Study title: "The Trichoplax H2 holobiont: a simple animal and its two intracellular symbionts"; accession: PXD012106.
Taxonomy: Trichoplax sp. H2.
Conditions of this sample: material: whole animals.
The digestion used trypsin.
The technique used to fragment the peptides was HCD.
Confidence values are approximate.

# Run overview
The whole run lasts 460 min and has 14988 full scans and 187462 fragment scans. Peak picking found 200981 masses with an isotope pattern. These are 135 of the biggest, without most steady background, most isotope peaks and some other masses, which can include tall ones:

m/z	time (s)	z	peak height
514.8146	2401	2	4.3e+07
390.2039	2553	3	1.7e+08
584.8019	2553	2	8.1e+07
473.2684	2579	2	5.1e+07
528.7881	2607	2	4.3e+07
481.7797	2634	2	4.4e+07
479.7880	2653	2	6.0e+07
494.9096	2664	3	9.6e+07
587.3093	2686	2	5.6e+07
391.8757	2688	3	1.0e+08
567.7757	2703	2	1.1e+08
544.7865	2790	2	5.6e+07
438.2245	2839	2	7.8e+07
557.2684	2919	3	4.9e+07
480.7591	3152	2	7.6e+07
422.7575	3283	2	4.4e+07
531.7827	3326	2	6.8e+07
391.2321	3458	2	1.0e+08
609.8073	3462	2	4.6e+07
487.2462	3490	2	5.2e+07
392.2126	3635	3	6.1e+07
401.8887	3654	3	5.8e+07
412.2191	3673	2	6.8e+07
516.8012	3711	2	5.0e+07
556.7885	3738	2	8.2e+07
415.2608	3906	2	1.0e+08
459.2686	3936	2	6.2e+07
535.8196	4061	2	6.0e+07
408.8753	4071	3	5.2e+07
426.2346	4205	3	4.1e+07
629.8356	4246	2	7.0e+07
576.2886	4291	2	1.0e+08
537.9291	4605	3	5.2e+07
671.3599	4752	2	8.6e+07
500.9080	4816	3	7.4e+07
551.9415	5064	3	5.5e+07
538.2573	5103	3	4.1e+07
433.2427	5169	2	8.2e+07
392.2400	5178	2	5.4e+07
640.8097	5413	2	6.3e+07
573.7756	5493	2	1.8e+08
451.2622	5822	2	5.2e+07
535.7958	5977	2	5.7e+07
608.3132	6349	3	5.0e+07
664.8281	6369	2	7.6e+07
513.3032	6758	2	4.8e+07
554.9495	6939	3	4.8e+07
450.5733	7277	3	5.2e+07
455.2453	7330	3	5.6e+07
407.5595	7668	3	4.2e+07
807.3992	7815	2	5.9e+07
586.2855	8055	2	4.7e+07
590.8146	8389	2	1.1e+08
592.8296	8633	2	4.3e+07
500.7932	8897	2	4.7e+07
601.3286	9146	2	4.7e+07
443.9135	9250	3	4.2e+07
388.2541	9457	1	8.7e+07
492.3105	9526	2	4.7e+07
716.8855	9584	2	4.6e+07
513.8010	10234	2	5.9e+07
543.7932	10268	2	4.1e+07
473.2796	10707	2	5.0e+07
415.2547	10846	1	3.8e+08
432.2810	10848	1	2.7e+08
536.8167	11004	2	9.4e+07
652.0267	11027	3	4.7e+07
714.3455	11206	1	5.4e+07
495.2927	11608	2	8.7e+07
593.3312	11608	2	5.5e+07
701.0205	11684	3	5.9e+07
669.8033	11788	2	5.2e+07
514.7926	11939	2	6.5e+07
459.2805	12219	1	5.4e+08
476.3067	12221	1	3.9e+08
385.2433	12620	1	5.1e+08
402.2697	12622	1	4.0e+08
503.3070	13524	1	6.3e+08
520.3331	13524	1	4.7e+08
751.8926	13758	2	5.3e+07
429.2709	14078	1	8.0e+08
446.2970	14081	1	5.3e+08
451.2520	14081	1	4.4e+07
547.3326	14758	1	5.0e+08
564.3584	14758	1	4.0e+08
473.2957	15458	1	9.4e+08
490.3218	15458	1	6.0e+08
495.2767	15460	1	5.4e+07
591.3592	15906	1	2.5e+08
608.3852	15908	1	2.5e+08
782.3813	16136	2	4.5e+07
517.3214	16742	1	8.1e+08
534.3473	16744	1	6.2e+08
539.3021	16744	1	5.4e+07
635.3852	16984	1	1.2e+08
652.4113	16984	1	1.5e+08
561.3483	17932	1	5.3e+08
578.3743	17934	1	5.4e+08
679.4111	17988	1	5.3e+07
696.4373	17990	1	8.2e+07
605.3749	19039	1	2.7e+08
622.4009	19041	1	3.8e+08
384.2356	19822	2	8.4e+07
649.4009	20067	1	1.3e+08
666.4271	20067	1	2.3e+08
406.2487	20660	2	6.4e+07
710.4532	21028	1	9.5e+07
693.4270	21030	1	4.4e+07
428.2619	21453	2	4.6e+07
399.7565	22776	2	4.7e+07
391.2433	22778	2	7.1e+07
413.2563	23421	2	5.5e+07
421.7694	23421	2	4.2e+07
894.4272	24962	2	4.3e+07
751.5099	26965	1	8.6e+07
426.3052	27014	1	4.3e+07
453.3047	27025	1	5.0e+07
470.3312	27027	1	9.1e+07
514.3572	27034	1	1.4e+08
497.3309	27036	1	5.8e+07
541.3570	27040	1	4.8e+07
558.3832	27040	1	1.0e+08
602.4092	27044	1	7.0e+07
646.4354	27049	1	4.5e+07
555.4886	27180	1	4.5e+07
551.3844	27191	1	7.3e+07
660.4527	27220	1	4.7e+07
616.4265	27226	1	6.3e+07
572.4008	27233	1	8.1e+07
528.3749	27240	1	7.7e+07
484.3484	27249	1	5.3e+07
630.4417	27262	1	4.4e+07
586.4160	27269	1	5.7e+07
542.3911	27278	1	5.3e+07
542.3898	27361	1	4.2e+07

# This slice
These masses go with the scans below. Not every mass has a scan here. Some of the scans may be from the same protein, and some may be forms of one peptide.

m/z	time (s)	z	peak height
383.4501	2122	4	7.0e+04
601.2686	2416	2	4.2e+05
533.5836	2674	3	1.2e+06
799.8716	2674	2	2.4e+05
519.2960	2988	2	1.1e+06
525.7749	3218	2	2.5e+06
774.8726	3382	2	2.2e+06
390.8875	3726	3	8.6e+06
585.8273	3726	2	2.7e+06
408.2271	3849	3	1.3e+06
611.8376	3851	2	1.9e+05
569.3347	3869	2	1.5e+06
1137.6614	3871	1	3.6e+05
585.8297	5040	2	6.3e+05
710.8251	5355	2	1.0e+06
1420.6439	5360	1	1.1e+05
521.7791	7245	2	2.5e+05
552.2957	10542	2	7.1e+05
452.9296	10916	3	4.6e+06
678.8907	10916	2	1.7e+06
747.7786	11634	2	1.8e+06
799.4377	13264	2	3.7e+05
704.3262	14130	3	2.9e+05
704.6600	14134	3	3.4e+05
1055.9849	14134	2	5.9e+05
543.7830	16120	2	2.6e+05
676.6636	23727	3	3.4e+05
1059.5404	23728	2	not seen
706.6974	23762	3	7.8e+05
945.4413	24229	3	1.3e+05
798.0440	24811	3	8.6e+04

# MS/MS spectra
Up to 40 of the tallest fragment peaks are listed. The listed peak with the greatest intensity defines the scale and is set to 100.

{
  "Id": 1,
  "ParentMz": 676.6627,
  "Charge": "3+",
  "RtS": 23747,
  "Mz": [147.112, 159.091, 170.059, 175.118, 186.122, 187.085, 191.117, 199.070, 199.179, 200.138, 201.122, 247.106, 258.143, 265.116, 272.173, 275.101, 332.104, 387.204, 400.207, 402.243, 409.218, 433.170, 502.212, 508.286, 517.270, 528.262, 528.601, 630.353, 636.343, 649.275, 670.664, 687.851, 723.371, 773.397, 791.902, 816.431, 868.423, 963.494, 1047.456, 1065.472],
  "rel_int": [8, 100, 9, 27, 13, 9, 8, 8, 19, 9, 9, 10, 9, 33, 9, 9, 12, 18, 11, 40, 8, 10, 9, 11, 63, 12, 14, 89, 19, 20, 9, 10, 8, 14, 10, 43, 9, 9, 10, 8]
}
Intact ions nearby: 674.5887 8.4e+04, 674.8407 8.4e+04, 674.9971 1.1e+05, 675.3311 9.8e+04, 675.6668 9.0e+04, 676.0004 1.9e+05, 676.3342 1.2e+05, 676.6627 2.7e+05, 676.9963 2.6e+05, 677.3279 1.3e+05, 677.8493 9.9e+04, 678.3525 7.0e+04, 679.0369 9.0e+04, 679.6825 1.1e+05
Likeliest peptide: EYGTIKEDEFWIDNIR (fairly high, 90%)
From: SAP domain-containing protein (TRIADDRAFT_55789, B3RVV3, Trichoplax adhaerens)
Labelled peaks:
159.09,W immonium
630.35,y5
517.27,y4
816.43,y6
402.24,y3
265.12,a2
175.12,y1
400.21,y6-NH3²⁺
433.17,b4-H2O
1047.46,b9-H2O
963.49,y7
502.21,KEDE internal
275.10,b2-H2O
868.42,y14²⁺
258.14,KE internal
1065.47,b9

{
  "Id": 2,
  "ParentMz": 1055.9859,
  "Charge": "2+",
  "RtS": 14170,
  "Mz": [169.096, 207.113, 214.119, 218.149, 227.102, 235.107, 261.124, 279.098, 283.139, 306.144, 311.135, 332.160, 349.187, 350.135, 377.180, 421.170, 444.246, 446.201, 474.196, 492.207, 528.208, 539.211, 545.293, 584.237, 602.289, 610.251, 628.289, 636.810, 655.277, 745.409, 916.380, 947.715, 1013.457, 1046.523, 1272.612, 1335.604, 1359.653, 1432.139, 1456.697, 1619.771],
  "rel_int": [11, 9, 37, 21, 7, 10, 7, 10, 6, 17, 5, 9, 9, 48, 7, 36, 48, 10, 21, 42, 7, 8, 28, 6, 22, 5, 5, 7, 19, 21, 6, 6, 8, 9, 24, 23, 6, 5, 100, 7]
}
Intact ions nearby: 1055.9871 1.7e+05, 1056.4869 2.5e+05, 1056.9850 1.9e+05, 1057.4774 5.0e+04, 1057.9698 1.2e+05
Likeliest peptide: AAAYDYPSPEWDSITPEAK (high, 99%)
From: calcium/calmodulin-dependent protein kinase (TRIADDRAFT_50756, B3S632, Trichoplax adhaerens)
Labelled peaks:
1456.70,y13
444.25,y4
350.14,AYD internal
492.21,b5
214.12,b3
421.17,AAYD internal
545.29,y5
1272.61,y11
474.20,b5-H2O
745.41,y7
218.15,y2
655.28,b6
306.14,AAY internal
279.10,YD internal
235.11,AY internal
1046.52,y9
207.11,AY-CO internal
349.19,a4
539.21,YDYP internal
528.21,PEWD internal
636.81,y11²⁺
1619.77,y14
261.12,YP internal
227.10,PE internal
377.18,b4
1359.65,y12
628.29,y11-NH3²⁺

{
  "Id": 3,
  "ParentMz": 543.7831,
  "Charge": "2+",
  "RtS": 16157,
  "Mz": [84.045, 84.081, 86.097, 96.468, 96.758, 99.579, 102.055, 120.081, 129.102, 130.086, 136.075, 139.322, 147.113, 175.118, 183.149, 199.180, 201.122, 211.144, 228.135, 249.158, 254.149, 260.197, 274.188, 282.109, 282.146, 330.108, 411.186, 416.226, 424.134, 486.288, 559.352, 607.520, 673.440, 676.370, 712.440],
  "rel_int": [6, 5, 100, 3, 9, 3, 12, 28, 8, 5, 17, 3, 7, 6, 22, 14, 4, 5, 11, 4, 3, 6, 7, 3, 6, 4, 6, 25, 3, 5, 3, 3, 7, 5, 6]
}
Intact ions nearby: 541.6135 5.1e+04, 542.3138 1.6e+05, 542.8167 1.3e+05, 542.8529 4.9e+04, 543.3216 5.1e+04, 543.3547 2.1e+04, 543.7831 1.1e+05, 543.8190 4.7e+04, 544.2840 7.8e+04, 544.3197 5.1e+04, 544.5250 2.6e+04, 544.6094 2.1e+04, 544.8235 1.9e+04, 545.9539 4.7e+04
Likeliest peptide: (pyro)-QGIEFLPGSR (fairly high, 90%)
From: SAP domain-containing protein (TRIADDRAFT_55789, B3RVV3, Trichoplax adhaerens)
Labelled peaks:
86.10,L/I immonium
120.08,F immonium
416.23,y4
183.15,LP-CO internal
102.06,E immonium
282.15,b3
411.19,b4
84.05,a1
175.12,y1
676.37,y6
211.14,LP internal
254.15,a3

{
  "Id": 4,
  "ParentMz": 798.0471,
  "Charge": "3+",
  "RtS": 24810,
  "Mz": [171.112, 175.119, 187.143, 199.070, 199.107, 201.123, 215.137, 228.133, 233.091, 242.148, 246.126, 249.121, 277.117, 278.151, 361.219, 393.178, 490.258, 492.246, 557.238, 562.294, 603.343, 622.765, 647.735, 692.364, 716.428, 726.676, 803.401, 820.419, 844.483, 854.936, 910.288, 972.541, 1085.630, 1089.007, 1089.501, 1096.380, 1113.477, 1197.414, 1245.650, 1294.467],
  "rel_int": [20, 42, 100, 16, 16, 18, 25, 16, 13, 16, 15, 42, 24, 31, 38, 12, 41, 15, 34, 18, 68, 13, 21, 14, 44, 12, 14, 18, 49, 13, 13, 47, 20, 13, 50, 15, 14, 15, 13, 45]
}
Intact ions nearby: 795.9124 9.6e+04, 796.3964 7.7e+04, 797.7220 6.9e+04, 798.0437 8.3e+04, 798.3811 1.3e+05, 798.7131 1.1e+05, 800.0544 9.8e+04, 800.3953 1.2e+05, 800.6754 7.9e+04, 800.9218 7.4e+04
Likeliest peptide: EFYSEADASFC(cam)IQQILESVR (fairly high, 90%)
From: calcium/calmodulin-dependent protein kinase (TRIADDRAFT_50756, B3S632, Trichoplax adhaerens)
Labelled peaks:
603.34,y5
844.48,y7
972.54,y8
716.43,y6
175.12,y1
249.12,a2
490.26,y4
361.22,y3
277.12,b2
1085.63,y9
242.15,IQ internal
1245.65,y10

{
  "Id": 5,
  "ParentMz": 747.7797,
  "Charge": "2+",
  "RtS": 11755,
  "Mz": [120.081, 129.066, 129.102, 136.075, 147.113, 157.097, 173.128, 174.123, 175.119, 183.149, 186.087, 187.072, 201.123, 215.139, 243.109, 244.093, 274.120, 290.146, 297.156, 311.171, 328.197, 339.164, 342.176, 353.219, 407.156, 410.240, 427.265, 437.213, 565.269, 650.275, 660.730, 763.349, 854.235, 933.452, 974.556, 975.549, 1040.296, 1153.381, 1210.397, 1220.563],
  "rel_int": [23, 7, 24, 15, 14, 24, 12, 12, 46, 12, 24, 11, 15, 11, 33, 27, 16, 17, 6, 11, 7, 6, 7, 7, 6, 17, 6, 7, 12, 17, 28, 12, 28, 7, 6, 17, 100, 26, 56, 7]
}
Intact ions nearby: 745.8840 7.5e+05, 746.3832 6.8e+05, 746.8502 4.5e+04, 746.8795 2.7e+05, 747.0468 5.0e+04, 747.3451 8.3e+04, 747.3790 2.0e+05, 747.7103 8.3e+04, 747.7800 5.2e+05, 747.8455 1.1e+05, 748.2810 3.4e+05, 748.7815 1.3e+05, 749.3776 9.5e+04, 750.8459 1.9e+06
Likeliest peptide: not identified

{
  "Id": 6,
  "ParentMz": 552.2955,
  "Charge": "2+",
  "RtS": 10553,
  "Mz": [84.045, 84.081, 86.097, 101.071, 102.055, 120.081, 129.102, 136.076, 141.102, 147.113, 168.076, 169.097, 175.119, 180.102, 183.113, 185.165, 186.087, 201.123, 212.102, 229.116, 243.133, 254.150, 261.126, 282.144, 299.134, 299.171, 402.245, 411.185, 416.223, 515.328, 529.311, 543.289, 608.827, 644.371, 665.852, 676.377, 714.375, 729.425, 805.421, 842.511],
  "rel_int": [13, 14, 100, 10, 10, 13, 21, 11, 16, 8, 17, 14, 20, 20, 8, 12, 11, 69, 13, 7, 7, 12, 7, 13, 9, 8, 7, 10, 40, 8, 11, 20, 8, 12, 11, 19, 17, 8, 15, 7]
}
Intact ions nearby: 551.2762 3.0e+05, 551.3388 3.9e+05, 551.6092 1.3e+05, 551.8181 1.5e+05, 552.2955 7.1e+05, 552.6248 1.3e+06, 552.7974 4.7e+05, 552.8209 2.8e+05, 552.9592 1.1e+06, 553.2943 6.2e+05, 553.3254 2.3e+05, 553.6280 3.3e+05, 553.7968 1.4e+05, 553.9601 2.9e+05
Compared with scan 3, this peptide measures about 17.02 Da heavier. Shared peaks include that scan's y1, y4 and y6. Moved by the same mass: that scan's b3 to 299.17.
Likeliest peptide: QGIEFLPGSR (high, 99%)
From: SAP domain-containing protein (TRIADDRAFT_55789, B3RVV3, Trichoplax adhaerens)
Labelled peaks:
86.10,L/I immonium
416.22,y4
543.29,parent-H2O²⁺
175.12,y1
676.38,y6
168.08,b2-H2O
805.42,y7
120.08,F immonium
282.14,b3-NH3
84.05,E-H2O immonium
186.09,b2
529.31,y5
411.19,b4-NH3
102.06,E immonium
101.07,a1
299.17,b3
243.13,IE internal

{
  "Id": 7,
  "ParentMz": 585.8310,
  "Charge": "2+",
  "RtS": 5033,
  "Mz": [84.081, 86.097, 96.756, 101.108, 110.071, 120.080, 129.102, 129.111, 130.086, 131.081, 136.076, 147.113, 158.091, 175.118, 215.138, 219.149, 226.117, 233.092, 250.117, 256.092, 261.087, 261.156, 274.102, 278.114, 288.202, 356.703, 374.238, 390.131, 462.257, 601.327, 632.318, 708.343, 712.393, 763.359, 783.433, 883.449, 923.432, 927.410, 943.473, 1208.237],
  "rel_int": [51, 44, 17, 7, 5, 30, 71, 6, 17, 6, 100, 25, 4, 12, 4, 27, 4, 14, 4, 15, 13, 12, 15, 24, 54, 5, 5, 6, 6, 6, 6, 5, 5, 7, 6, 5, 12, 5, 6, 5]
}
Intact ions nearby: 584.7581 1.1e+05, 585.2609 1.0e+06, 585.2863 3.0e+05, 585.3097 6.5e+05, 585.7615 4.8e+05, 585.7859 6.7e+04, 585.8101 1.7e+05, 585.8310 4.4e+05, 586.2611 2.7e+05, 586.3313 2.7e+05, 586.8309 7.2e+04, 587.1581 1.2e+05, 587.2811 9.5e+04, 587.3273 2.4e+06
Likeliest peptide: KVDNITPDLR (fairly high, 90%)
From: SAP domain-containing protein (TRIADDRAFT_55789, B3RVV3, Trichoplax adhaerens)
Labelled peaks:
288.20,y2
84.08,K-NH3 immonium
86.10,L/I immonium
175.12,y1
101.11,a1
601.33,y5
943.47,y8
883.45,b8
158.09,y1-NH3

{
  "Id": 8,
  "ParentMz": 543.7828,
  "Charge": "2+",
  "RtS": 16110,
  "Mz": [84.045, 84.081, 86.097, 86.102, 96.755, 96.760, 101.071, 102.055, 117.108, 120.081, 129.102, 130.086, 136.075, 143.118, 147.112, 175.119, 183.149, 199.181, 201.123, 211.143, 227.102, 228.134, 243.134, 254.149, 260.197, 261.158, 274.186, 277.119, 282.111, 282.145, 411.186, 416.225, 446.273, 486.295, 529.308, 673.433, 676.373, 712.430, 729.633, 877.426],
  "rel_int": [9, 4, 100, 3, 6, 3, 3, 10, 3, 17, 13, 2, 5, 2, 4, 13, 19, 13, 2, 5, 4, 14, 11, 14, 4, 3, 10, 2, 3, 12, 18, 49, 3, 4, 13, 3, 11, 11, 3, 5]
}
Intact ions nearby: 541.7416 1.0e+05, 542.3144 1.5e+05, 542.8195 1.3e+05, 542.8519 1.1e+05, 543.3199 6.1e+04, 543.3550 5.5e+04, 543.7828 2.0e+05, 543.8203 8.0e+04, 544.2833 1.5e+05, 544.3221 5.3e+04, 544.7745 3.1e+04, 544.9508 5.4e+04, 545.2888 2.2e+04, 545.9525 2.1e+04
The same precursor as scan 3. Shared peaks include that scan's b3, b4, y1, y4 and y6.
Likeliest peptide: (pyro)-QGIEFLPGSR (high, 99%)
From: SAP domain-containing protein (TRIADDRAFT_55789, B3RVV3, Trichoplax adhaerens)
Labelled peaks:
86.10,L/I immonium
416.23,y4
183.15,LP-CO internal
411.19,b4
120.08,F immonium
254.15,a3
529.31,y5
175.12,y1
282.15,b3
676.37,y6
243.13,IE internal
102.06,E immonium
84.05,a1
211.14,LP internal
101.07,Q immonium
261.16,FL internal
277.12,EF internal

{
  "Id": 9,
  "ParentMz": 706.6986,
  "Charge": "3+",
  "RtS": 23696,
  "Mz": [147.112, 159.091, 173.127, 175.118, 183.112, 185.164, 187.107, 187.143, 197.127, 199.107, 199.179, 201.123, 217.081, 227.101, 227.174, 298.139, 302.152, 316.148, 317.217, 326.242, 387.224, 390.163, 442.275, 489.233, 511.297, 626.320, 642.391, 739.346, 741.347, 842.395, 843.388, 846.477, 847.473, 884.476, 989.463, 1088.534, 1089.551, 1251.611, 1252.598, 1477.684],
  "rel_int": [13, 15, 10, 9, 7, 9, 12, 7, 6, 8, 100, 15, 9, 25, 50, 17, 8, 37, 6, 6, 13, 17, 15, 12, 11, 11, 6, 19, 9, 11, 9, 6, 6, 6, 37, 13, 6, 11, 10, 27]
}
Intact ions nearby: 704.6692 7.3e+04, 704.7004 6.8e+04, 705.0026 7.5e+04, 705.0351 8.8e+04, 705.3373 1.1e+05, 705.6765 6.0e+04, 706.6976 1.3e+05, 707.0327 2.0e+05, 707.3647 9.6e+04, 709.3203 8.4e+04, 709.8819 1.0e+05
Likeliest peptide: LIVTDVPEYVFTDDGHGLK (high, 99%)
From: Signal peptidase complex subunit 3 (TRIADDRAFT_25476, B3RXW1, Trichoplax adhaerens)
Labelled peaks:
199.18,a2
227.17,b2
316.15,VTD internal
989.46,y9
1477.68,y13
227.10,PE internal
739.35,y13²⁺
390.16,PEY internal
298.14,VTD-H2O internal
201.12,VT internal
147.11,y1
1088.53,y10
489.23,VPEY internal
511.30,y5
842.40,y8
626.32,y6
173.13,VT-CO internal
741.35,y7
217.08,TD internal
199.11,PE-CO internal
183.11,VT-H2O internal
317.22,y3
197.13,VP internal
326.24,b3

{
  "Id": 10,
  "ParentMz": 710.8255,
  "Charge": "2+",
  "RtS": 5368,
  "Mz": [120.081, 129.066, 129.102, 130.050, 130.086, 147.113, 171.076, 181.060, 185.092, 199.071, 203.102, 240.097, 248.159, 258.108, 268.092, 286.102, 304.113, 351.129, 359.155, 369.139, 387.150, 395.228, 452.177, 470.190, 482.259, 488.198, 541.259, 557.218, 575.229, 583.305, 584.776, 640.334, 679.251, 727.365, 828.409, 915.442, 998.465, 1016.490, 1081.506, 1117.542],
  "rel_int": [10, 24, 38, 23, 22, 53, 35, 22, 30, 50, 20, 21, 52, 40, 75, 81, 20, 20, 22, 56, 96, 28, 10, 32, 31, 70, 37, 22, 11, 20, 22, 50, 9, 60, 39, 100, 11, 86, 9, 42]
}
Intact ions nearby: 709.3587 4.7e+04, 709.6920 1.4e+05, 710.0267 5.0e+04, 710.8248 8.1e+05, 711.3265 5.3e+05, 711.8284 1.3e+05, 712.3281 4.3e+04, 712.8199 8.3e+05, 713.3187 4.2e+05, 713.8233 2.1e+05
Likeliest peptide: (ac)-SSSTTSTSGTSFTK (high, 99%)
From: calcium/calmodulin-dependent protein kinase (TRIADDRAFT_50756, B3S632, Trichoplax adhaerens)
Labelled peaks:
915.44,y9
387.15,b4-H2O
1016.49,y10
286.10,b3-H2O
488.20,b5-H2O
727.37,y7
147.11,y1
248.16,y2
640.33,y6
199.07,b2-H2O
1117.54,y11
828.41,y8
129.10,y1-H2O
482.26,y4
185.09,TT-H2O internal
395.23,y3
130.05,b1
130.09,y1-NH3
304.11,b3
583.31,y5
203.10,TT internal
998.47,y10-H2O
575.23,b6-H2O
120.08,F immonium

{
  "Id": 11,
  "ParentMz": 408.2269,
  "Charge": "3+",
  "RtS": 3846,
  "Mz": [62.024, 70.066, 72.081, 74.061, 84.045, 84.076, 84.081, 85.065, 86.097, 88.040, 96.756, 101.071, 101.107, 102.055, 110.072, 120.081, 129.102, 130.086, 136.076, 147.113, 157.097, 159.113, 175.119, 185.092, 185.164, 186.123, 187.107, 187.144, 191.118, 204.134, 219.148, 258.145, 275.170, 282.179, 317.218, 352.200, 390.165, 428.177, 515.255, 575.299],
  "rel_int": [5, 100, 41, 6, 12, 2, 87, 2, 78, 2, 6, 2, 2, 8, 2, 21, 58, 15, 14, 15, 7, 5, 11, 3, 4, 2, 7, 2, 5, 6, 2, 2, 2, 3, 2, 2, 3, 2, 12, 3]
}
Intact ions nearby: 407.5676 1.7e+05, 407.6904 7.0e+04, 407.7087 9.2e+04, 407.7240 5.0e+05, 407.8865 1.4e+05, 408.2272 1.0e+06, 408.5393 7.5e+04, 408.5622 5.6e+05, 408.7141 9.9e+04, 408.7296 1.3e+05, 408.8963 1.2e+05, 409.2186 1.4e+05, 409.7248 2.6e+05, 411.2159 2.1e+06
Likeliest peptide: KYDLKEELGK (high, 99%)
From: calcium/calmodulin-dependent protein kinase (TRIADDRAFT_50756, B3S632, Trichoplax adhaerens)
Labelled peaks:
84.08,K-NH3 immonium
86.10,L/I immonium
129.10,y1-H2O
147.11,y1
130.09,y1-NH3
136.08,Y immonium
84.05,E-H2O immonium
102.06,E immonium
187.11,y2-NH3
204.13,y2
74.06,y1²⁺
159.11,y3²⁺
390.17,b3-NH3
575.30,y5
186.12,y2-H2O
101.11,a1
317.22,y3
88.04,D immonium
352.20,y6²⁺

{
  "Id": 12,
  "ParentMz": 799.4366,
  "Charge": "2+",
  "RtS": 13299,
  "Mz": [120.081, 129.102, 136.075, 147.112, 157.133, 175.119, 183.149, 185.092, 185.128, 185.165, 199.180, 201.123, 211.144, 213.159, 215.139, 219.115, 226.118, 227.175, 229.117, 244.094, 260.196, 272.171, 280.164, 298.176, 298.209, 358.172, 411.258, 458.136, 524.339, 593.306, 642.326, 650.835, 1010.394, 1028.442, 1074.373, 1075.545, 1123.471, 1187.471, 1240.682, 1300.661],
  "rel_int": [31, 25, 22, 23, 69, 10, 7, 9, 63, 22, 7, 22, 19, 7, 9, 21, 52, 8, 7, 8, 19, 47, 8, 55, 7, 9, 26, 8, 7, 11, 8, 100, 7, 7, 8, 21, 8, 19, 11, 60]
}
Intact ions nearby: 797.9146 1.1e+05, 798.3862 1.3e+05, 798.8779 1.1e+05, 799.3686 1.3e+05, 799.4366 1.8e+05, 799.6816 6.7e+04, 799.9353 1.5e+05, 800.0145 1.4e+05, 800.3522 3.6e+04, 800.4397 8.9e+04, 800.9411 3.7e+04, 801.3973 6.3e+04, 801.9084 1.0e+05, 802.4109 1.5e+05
Likeliest peptide: unknown

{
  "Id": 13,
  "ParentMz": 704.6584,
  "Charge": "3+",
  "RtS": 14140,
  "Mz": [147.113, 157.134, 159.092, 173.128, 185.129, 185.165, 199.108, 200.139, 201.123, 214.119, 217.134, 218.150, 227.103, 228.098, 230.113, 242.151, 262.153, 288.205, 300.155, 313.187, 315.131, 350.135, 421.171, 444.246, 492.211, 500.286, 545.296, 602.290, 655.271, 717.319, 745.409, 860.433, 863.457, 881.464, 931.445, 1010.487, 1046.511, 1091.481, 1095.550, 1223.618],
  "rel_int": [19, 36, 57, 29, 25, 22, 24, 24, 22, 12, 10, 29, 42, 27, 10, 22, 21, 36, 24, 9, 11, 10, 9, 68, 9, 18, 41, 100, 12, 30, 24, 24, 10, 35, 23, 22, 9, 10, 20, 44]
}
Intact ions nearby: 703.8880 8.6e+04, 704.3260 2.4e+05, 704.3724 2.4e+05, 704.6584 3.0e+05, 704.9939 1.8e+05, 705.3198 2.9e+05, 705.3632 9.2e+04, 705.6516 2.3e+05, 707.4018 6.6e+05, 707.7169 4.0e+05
Likeliest peptide: AAAYDYPSPEWDSITPEAK selected as M+1 (high, 99%)
From: calcium/calmodulin-dependent protein kinase (TRIADDRAFT_50756, B3S632, Trichoplax adhaerens)
Labelled peaks:
444.25,y4
159.09,W immonium
545.30,y5
218.15,y2
200.14,y2-H2O
860.43,y8
745.41,y7
201.12,y2-NH3
147.11,y1
655.27,b6
214.12,b3
350.14,AYD internal
421.17,AAYD internal
492.21,b5
1046.51,y9

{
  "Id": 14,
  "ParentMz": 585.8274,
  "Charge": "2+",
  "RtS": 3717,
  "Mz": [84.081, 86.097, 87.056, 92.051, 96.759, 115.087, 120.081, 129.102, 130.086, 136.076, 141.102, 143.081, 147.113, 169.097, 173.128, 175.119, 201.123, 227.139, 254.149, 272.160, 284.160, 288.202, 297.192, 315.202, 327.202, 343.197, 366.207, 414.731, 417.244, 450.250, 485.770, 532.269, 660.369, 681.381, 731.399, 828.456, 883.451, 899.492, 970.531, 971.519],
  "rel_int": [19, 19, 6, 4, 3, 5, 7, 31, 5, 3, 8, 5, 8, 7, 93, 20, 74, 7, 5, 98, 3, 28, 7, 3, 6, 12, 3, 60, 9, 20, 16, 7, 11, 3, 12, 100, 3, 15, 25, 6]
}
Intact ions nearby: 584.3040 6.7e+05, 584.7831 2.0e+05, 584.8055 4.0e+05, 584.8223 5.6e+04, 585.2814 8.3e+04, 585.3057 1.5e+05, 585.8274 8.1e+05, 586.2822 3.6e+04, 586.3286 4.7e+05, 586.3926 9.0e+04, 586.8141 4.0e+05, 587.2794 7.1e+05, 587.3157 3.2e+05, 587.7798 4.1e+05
The same precursor as scan 7, but 22 min earlier. Recurring here: scan 7's b8, y1 and y2.
Likeliest peptide: KVDNITPDLR (medium, 80%) or other (very low, 20%)
From: SAP domain-containing protein (TRIADDRAFT_55789, B3RVV3, Trichoplax adhaerens), if the peptide is right
Labelled peaks:
828.46,y7
414.73,y7²⁺
288.20,y2
175.12,y1
86.10,L/I immonium
84.08,K-NH3 immonium
343.20,b3
87.06,N immonium
315.20,a3
883.45,b8

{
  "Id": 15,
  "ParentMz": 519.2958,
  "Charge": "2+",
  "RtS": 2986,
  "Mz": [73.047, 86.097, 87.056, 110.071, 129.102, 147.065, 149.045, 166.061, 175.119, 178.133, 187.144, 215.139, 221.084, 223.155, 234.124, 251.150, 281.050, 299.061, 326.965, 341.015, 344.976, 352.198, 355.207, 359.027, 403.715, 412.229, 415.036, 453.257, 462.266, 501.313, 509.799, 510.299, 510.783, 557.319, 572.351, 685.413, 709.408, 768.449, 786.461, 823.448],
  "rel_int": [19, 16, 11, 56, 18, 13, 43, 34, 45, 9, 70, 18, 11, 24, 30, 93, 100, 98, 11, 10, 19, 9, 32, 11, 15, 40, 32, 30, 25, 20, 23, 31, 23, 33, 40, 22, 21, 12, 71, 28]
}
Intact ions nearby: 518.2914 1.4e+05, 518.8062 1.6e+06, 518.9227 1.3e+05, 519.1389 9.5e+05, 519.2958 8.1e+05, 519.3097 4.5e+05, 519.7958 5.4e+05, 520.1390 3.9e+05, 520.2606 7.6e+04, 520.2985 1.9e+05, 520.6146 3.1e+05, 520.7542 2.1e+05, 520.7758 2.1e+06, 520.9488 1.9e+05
Likeliest peptide: TLNHANIVR (high, 99%)
From: calcium/calmodulin-dependent protein kinase (TRIADDRAFT_50756, B3S632, Trichoplax adhaerens)
Labelled peaks:
187.14,a2
110.07,H immonium
175.12,y1
572.35,y5
412.23,y7²⁺
355.21,y6²⁺
823.45,y7
510.78,parent-NH3²⁺
709.41,y6
501.31,y4
215.14,b2
86.10,L/I immonium
403.72,y7-NH3²⁺
87.06,N immonium
Further peaks fit a co-eluting peptide: LHTKPWVR (2+), giving b2 251.15, b3 352.20, y4 557.32, y5 685.41, y6 786.46

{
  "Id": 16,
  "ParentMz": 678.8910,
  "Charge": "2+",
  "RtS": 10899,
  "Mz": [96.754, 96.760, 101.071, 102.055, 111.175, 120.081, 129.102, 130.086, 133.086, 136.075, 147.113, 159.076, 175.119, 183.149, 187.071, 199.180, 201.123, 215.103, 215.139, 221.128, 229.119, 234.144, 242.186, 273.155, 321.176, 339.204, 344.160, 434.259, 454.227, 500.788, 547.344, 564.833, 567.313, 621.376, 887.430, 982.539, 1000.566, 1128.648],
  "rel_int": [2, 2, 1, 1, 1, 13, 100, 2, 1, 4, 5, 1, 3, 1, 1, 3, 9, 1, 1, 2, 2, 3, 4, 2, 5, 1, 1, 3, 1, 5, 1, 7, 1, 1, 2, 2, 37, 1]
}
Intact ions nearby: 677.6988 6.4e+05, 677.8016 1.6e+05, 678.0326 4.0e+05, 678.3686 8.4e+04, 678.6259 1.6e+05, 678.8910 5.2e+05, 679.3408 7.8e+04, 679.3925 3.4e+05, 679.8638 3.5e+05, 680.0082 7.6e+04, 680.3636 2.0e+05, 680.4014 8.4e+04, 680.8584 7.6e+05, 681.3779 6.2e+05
Likeliest peptide: DLKPENLLLSSK (high, 99%)
From: calcium/calmodulin-dependent protein kinase (TRIADDRAFT_50756, B3S632, Trichoplax adhaerens)
Labelled peaks:
129.10,y1-H2O
1000.57,y9
201.12,a2
564.83,y10²⁺
500.79,y9²⁺
147.11,y1
321.18,y3
234.14,y2
434.26,y4
130.09,y1-NH3
229.12,b2
454.23,PENL internal
621.38,y11²⁺
102.06,E immonium
339.20,b3-H2O
567.31,PENLL internal
547.34,y5
1128.65,y10

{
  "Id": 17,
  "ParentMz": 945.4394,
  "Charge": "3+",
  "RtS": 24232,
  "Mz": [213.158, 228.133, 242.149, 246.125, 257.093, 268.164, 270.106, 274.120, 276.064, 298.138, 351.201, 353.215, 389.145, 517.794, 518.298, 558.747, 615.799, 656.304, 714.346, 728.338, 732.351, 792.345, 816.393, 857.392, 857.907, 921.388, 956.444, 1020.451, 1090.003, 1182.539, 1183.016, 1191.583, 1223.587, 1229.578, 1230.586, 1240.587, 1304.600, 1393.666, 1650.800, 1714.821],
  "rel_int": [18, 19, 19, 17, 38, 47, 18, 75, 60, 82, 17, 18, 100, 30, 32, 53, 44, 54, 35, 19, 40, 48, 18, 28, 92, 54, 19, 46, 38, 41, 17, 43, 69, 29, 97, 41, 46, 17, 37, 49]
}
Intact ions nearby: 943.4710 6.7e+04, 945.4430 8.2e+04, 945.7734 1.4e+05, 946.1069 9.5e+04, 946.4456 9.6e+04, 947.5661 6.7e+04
Likeliest peptide: LC(cam)DPGLTSFEPEALGNLVEGM(ox)EFHR (fairly high, 90%)
From: calcium/calmodulin-dependent protein kinase (TRIADDRAFT_50756, B3S632, Trichoplax adhaerens)
Labelled peaks:
389.15,b3
857.91,y15²⁺
298.14,PEA internal
274.12,b2
1223.59,y22²⁺
276.06,C(cam)D internal
656.30,b6
921.39,y7
1714.82,y15
792.35,y6
268.16,PGL internal
1020.45,y8
1304.60,y11
1191.58,y22-CH4SO²⁺
1090.00,y19²⁺
1229.58,y10-H2O
228.13,NL internal
242.15,ALG internal
213.16,LV internal
270.11,DPG internal
246.13,a2

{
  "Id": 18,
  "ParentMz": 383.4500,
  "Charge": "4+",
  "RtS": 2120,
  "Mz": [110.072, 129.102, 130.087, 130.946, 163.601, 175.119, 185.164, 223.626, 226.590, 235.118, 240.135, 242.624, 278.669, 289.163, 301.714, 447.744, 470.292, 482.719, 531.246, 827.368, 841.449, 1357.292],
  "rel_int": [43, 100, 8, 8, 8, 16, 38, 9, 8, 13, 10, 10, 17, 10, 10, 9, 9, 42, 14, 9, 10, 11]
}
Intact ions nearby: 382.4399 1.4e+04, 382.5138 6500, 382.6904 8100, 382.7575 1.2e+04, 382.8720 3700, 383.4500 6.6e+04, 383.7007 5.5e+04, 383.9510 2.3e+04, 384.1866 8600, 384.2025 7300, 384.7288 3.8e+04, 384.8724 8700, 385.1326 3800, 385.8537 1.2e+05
Likeliest peptide: VLKEPHDATNHNR (fairly high, 90%)
From: Fucosyltransferase (TRIADDRAFT_26518, B3RZT2, Trichoplax adhaerens)
Labelled peaks:
110.07,H immonium
482.72,y8²⁺
185.16,a2
175.12,y1
531.25,y9²⁺
235.12,PH internal
289.16,y2
827.37,y7
470.29,b4

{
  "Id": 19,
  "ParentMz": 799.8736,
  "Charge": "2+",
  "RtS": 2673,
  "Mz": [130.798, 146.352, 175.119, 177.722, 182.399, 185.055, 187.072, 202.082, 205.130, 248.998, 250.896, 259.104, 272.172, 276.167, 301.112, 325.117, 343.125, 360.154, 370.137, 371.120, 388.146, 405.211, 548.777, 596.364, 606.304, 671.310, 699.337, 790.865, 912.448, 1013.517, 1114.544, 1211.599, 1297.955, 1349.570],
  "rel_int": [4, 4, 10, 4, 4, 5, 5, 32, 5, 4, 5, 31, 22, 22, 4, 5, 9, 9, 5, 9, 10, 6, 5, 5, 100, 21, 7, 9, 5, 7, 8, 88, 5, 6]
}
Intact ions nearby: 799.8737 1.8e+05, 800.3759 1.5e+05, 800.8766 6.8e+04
Likeliest peptide: SNGEPTTIQHEETR (high, 99%)
From: calcium/calmodulin-dependent protein kinase (TRIADDRAFT_50756, B3S632, Trichoplax adhaerens)
Labelled peaks:
606.30,y10²⁺
1211.60,y10
202.08,b2
259.10,b3
276.17,y2
671.31,y5
388.15,b4
175.12,y1
790.87,parent-H2O²⁺
371.12,b4-NH3
360.15,a4
1114.54,y9
699.34,y12²⁺
405.21,y3
187.07,GE internal
548.78,y9-H2O²⁺
912.45,y7
185.06,b2-NH3
370.14,b4-H2O
301.11,NGE internal

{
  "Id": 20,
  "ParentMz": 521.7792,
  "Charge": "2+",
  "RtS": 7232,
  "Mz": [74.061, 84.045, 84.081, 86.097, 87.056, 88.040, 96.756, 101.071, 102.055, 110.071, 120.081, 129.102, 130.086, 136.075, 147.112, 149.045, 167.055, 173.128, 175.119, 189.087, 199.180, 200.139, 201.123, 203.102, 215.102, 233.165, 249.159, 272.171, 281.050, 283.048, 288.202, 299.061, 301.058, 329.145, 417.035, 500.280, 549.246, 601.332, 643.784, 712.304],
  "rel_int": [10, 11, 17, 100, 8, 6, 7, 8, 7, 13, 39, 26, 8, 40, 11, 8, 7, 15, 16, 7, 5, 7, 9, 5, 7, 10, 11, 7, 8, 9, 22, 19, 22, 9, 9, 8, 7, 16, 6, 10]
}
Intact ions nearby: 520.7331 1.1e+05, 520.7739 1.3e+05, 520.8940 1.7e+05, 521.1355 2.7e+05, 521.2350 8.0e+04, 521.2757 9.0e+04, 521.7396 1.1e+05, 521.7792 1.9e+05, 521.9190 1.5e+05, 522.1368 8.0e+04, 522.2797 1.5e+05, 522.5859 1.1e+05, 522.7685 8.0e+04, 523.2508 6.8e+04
Compared with scan 7, this peptide measures about 128.10 Da lighter. The peaks in common include that scan's y1, y2 and y5.
Likeliest peptide: VDNITPDLR (high, 99%)
From: SAP domain-containing protein (TRIADDRAFT_55789, B3RVV3, Trichoplax adhaerens)
Labelled peaks:
86.10,L/I immonium
288.20,y2
175.12,y1
601.33,y5
74.06,T immonium
329.15,b3
87.06,N immonium
500.28,y4
215.10,b2
88.04,D immonium

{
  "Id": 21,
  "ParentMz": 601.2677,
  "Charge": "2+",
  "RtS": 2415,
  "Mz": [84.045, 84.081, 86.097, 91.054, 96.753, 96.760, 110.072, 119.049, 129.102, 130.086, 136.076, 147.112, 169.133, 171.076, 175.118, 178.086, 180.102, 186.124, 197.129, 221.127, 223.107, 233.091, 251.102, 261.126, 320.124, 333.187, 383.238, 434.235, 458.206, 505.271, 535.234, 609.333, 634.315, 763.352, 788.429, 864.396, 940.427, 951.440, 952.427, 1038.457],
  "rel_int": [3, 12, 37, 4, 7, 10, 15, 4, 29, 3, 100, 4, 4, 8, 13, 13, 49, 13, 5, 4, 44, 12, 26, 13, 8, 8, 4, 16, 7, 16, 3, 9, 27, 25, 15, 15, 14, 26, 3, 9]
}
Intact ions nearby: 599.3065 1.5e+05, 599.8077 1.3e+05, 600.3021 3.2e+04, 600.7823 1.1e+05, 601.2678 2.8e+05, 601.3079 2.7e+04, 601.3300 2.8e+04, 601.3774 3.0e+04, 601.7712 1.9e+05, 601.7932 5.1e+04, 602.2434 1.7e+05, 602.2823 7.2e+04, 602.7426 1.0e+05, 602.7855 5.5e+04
Likeliest peptide: YSSTEEATSAR (high, 99%)
From: SAP domain-containing protein (TRIADDRAFT_55789, B3RVV3, Trichoplax adhaerens)
Labelled peaks:
136.08,Y immonium
223.11,a2
634.32,y6
251.10,b2
951.44,y9
763.35,y7
505.27,y5
434.24,y4
864.40,y8
175.12,y1
233.09,b2-H2O
1038.46,y10
320.12,b3-H2O
333.19,y3
84.05,E-H2O immonium

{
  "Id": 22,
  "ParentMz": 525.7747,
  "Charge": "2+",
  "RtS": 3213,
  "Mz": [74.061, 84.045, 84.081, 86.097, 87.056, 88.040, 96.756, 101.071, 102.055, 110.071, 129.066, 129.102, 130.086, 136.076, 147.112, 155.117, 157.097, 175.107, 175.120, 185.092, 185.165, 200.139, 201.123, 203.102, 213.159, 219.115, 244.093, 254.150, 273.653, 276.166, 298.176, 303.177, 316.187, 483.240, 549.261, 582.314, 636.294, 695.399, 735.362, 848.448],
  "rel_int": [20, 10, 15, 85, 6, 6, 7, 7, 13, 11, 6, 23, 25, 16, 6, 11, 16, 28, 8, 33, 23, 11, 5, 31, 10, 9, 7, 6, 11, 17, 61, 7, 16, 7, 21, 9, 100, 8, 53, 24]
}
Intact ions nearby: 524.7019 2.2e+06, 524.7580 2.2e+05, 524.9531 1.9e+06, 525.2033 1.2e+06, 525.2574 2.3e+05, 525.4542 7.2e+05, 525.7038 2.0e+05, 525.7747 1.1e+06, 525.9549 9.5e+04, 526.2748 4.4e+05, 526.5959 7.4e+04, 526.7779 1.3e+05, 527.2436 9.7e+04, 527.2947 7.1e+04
Likeliest peptide: TTLVSGSETR (high, 99%)
From: SAP domain-containing protein (TRIADDRAFT_55789, B3RVV3, Trichoplax adhaerens)
Labelled peaks:
636.29,y6
86.10,L/I immonium
298.18,b3-H2O
735.36,y7
185.09,b2-H2O
203.10,b2
175.11,a2
848.45,y8
185.17,LV-CO internal
549.26,y5
74.06,a1
276.17,y2
316.19,b3
102.06,E immonium
213.16,LV internal
84.05,E-H2O immonium
175.12,y1

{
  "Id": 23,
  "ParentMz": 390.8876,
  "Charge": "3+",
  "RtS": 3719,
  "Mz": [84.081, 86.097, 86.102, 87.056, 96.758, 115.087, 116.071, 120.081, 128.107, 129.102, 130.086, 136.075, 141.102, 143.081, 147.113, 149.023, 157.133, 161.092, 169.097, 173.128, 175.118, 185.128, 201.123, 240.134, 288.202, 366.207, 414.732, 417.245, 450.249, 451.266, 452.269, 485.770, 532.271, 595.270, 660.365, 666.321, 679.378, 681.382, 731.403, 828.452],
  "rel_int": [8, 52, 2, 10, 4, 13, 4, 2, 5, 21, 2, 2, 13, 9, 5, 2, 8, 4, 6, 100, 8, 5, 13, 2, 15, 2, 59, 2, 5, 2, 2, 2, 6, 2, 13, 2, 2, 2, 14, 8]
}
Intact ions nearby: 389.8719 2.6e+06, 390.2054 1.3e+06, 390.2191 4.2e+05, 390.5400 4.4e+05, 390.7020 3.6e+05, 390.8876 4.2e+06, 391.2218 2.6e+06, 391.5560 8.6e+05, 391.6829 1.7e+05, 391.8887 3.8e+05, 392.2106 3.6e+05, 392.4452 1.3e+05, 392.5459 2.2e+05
Likeliest peptide: KVDNITPDLR (medium, 75%) or other (very low, 25%)
From: SAP domain-containing protein (TRIADDRAFT_55789, B3RVV3, Trichoplax adhaerens), if the peptide is right
Labelled peaks:
414.73,y7²⁺
86.10,L/I immonium
288.20,y2
87.06,N immonium
828.45,y7
84.08,K-NH3 immonium
175.12,y1

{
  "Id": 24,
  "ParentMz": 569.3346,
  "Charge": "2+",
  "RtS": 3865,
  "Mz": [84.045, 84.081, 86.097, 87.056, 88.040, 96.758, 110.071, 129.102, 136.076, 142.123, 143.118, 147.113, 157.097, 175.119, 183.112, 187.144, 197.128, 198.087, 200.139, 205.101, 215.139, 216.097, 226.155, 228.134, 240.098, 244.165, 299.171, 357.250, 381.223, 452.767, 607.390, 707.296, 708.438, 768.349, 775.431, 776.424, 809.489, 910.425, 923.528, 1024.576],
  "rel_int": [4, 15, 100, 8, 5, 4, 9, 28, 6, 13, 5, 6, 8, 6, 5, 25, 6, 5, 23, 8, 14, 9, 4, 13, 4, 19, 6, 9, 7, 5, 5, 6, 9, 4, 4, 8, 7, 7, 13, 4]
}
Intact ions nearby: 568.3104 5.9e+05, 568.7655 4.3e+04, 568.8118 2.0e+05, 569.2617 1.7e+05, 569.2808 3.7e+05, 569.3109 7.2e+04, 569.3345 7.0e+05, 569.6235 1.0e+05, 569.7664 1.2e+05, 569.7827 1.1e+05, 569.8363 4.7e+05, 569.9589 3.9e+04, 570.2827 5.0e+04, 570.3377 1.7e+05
Likeliest peptide: ITNTTILHPK (high, 99%)
From: calcium/calmodulin-dependent protein kinase (TRIADDRAFT_50756, B3S632, Trichoplax adhaerens)
Labelled peaks:
86.10,L/I immonium
129.10,y1-H2O
187.14,a2
244.17,y2
84.08,K-NH3 immonium
215.14,b2
923.53,y8
110.07,H immonium
216.10,TN internal
708.44,y6
87.06,N immonium
381.22,y3
809.49,y7
197.13,b2-H2O
147.11,y1
607.39,y5
198.09,TN-H2O internal
1024.58,y9
226.16,y2-H2O

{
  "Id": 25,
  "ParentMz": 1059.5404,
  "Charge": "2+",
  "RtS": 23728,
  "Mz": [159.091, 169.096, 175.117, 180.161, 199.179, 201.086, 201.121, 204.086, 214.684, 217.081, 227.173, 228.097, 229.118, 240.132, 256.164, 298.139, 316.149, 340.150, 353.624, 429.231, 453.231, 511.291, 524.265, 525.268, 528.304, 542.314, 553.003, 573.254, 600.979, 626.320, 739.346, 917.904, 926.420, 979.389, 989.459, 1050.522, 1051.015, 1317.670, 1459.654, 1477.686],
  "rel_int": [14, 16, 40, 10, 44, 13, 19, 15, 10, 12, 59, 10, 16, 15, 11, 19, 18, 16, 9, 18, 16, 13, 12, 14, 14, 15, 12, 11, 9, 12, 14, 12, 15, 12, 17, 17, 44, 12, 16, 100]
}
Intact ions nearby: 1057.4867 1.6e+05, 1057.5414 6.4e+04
Same neutral mass as scan 9, in a different charge state. Shared peaks include that scan's b2, y5, y6, y9, y13 and y13²⁺.
Likeliest peptide: LIVTDVPEYVFTDDGHGLK (fairly high, 90%)
From: Signal peptidase complex subunit 3 (TRIADDRAFT_25476, B3RXW1, Trichoplax adhaerens)
Labelled peaks:
1477.69,y13
227.17,b2
1051.02,parent-NH3²⁺
199.18,a2
201.12,VT internal
298.14,VTD-H2O internal
429.23,IVTD internal
316.15,VTD internal
989.46,y9
1050.52,parent-H2O²⁺
542.31,b5
739.35,y13²⁺
511.29,y5
217.08,TD internal
626.32,y6

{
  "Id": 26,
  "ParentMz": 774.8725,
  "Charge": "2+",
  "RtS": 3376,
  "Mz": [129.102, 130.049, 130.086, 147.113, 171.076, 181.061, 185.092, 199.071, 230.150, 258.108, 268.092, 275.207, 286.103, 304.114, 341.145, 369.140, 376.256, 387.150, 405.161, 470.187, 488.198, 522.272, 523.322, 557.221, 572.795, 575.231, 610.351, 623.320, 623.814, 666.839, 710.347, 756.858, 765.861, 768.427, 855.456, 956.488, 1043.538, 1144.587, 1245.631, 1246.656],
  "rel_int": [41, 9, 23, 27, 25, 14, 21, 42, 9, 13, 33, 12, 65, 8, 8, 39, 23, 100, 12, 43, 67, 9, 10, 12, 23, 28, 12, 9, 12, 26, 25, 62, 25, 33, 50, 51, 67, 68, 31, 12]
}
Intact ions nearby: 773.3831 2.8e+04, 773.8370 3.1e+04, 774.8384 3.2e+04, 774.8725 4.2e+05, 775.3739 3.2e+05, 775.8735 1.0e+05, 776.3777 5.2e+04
Compared with scan 10, the neutral mass is about 128.09 Da heavier. The peaks in common include that scan's b1, b3 and y1. Moved by the same mass: scan 10's y2 to 376.26 (y3 here), y3 to 523.32 (y4 here), y4 to 610.35 (y5 here), y6 to 768.43 (y7 here), y7 to 855.46 (y8 here).
Likeliest peptide: (ac)-SSSTTSTSGTSFTKK (high, 99%)
From: calcium/calmodulin-dependent protein kinase (TRIADDRAFT_50756, B3S632, Trichoplax adhaerens)
Labelled peaks:
387.15,b4-H2O
1144.59,y11
1043.54,y10
488.20,b5-H2O
286.10,b3-H2O
855.46,y8
199.07,b2-H2O
129.10,y1-H2O
768.43,y7
1245.63,y12
575.23,b6-H2O
147.11,y1
666.84,y13²⁺
765.86,parent-H2O²⁺
710.35,y14²⁺
130.09,y1-NH3
572.80,y11²⁺
376.26,y3
405.16,b4
610.35,y5
275.21,y2
523.32,y4
522.27,y10²⁺
623.32,y12²⁺
230.15,TK internal
130.05,b1
304.11,b3

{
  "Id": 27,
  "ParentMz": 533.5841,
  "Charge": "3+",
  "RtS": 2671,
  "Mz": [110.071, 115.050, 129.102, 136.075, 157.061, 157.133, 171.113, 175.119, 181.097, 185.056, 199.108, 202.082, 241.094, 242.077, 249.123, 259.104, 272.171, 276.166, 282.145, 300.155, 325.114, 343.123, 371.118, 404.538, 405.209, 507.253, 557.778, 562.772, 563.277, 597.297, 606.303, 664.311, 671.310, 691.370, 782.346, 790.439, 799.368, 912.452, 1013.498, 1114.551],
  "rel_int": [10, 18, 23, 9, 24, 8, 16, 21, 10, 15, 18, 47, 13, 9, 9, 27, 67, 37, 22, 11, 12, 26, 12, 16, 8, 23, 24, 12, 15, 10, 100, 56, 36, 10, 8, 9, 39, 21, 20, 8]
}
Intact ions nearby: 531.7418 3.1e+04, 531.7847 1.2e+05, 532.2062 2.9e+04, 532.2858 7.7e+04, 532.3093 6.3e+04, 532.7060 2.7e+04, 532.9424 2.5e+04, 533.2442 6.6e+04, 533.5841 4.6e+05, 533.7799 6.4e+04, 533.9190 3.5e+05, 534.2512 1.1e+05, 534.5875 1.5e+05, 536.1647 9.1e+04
Same neutral mass as scan 19, at another charge and at about the same time. Recurring here: that scan's b3, y1, y2, y3, y5, y7, y9 and y10²⁺.
Likeliest peptide: SNGEPTTIQHEETR (high, 99%)
From: calcium/calmodulin-dependent protein kinase (TRIADDRAFT_50756, B3S632, Trichoplax adhaerens)
Labelled peaks:
606.30,y10²⁺
202.08,b2
799.37,y6
276.17,y2
671.31,y5
259.10,b3
557.78,y9²⁺
507.25,y8²⁺
282.15,PTT-H2O internal
175.12,y1
912.45,y7
1013.50,y8
199.11,PT internal
171.11,PT-CO internal
185.06,b2-NH3
241.09,b3-H2O
371.12,b4-NH3
300.16,PTT internal
110.07,H immonium
597.30,y10-H2O²⁺
181.10,PT-H2O internal
242.08,b3-NH3
1114.55,y9
405.21,y3
782.35,y6-NH3

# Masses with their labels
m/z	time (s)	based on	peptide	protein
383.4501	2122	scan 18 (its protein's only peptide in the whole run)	VLKEPHDATNHNR	Fucosyltransferase (B3RZT2) (rests on one peptide)
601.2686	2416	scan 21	YSSTEEATSAR	SAP domain-containing protein (B3RVV3)
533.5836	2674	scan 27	SNGEPTTIQHEETR	calcium/calmodulin-dependent protein kinase (B3S632)
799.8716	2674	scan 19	SNGEPTTIQHEETR	calcium/calmodulin-dependent protein kinase (B3S632)
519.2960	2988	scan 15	TLNHANIVR	calcium/calmodulin-dependent protein kinase (B3S632)
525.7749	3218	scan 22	TTLVSGSETR	SAP domain-containing protein (B3RVV3)
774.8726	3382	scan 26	(ac)-SSSTTSTSGTSFTKK	calcium/calmodulin-dependent protein kinase (B3S632)
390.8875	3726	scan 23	KVDNITPDLR (uncertain)	SAP domain-containing protein (B3RVV3), if the peptide is right
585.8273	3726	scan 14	KVDNITPDLR (uncertain)	SAP domain-containing protein (B3RVV3), if the peptide is right
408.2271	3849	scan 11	KYDLKEELGK	calcium/calmodulin-dependent protein kinase (B3S632)
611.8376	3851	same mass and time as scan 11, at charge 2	KYDLKEELGK	calcium/calmodulin-dependent protein kinase (B3S632)
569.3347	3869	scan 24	ITNTTILHPK	calcium/calmodulin-dependent protein kinase (B3S632)
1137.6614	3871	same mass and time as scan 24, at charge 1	ITNTTILHPK	calcium/calmodulin-dependent protein kinase (B3S632)
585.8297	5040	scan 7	KVDNITPDLR	SAP domain-containing protein (B3RVV3)
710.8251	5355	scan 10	(ac)-SSSTTSTSGTSFTK	calcium/calmodulin-dependent protein kinase (B3S632)
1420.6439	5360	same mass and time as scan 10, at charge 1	(ac)-SSSTTSTSGTSFTK	calcium/calmodulin-dependent protein kinase (B3S632)
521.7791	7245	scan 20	VDNITPDLR	SAP domain-containing protein (B3RVV3)
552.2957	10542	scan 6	QGIEFLPGSR	SAP domain-containing protein (B3RVV3)
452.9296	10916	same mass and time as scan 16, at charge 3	DLKPENLLLSSK	calcium/calmodulin-dependent protein kinase (B3S632)
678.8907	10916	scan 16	DLKPENLLLSSK	calcium/calmodulin-dependent protein kinase (B3S632)
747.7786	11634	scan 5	unknown	-
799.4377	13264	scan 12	unknown	-
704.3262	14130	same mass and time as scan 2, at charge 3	AAAYDYPSPEWDSITPEAK	calcium/calmodulin-dependent protein kinase (B3S632)
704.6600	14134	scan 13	AAAYDYPSPEWDSITPEAK selected as M+1	calcium/calmodulin-dependent protein kinase (B3S632)
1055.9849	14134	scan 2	AAAYDYPSPEWDSITPEAK	calcium/calmodulin-dependent protein kinase (B3S632)
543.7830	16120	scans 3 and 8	(pyro)-QGIEFLPGSR	SAP domain-containing protein (B3RVV3)
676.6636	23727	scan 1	EYGTIKEDEFWIDNIR	SAP domain-containing protein (B3RVV3)
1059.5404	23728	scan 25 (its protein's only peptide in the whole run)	LIVTDVPEYVFTDDGHGLK	Signal peptidase complex subunit 3 (B3RXW1) (rests on one peptide)
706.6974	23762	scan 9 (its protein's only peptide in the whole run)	LIVTDVPEYVFTDDGHGLK	Signal peptidase complex subunit 3 (B3RXW1) (rests on one peptide)
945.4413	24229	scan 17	LC(cam)DPGLTSFEPEALGNLVEGM(ox)EFHR	calcium/calmodulin-dependent protein kinase (B3S632)
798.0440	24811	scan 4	EFYSEADASFC(cam)IQQILESVR	calcium/calmodulin-dependent protein kinase (B3S632)

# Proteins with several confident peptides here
- Scans 1, 3, 6, 7, 8, 20, 21 and 22: 6 peptides of SAP domain-containing protein (TRIADDRAFT_55789, B3RVV3, Trichoplax adhaerens). These scans cover residues 223-232, 302-317, 324-334 and 446-465 of its 512 residues. Scans 14 and 23 may belong here too.
- Scans 2, 4, 10, 11, 13, 15, 16, 17, 19, 24, 26 and 27: 10 peptides of calcium/calmodulin-dependent protein kinase (TRIADDRAFT_50756, B3S632, Trichoplax adhaerens). These scans cover residues 2-25, 70-78, 109-128, 139-150, 231-249, 368-392, 400-409 and 431-444 of its 468 residues.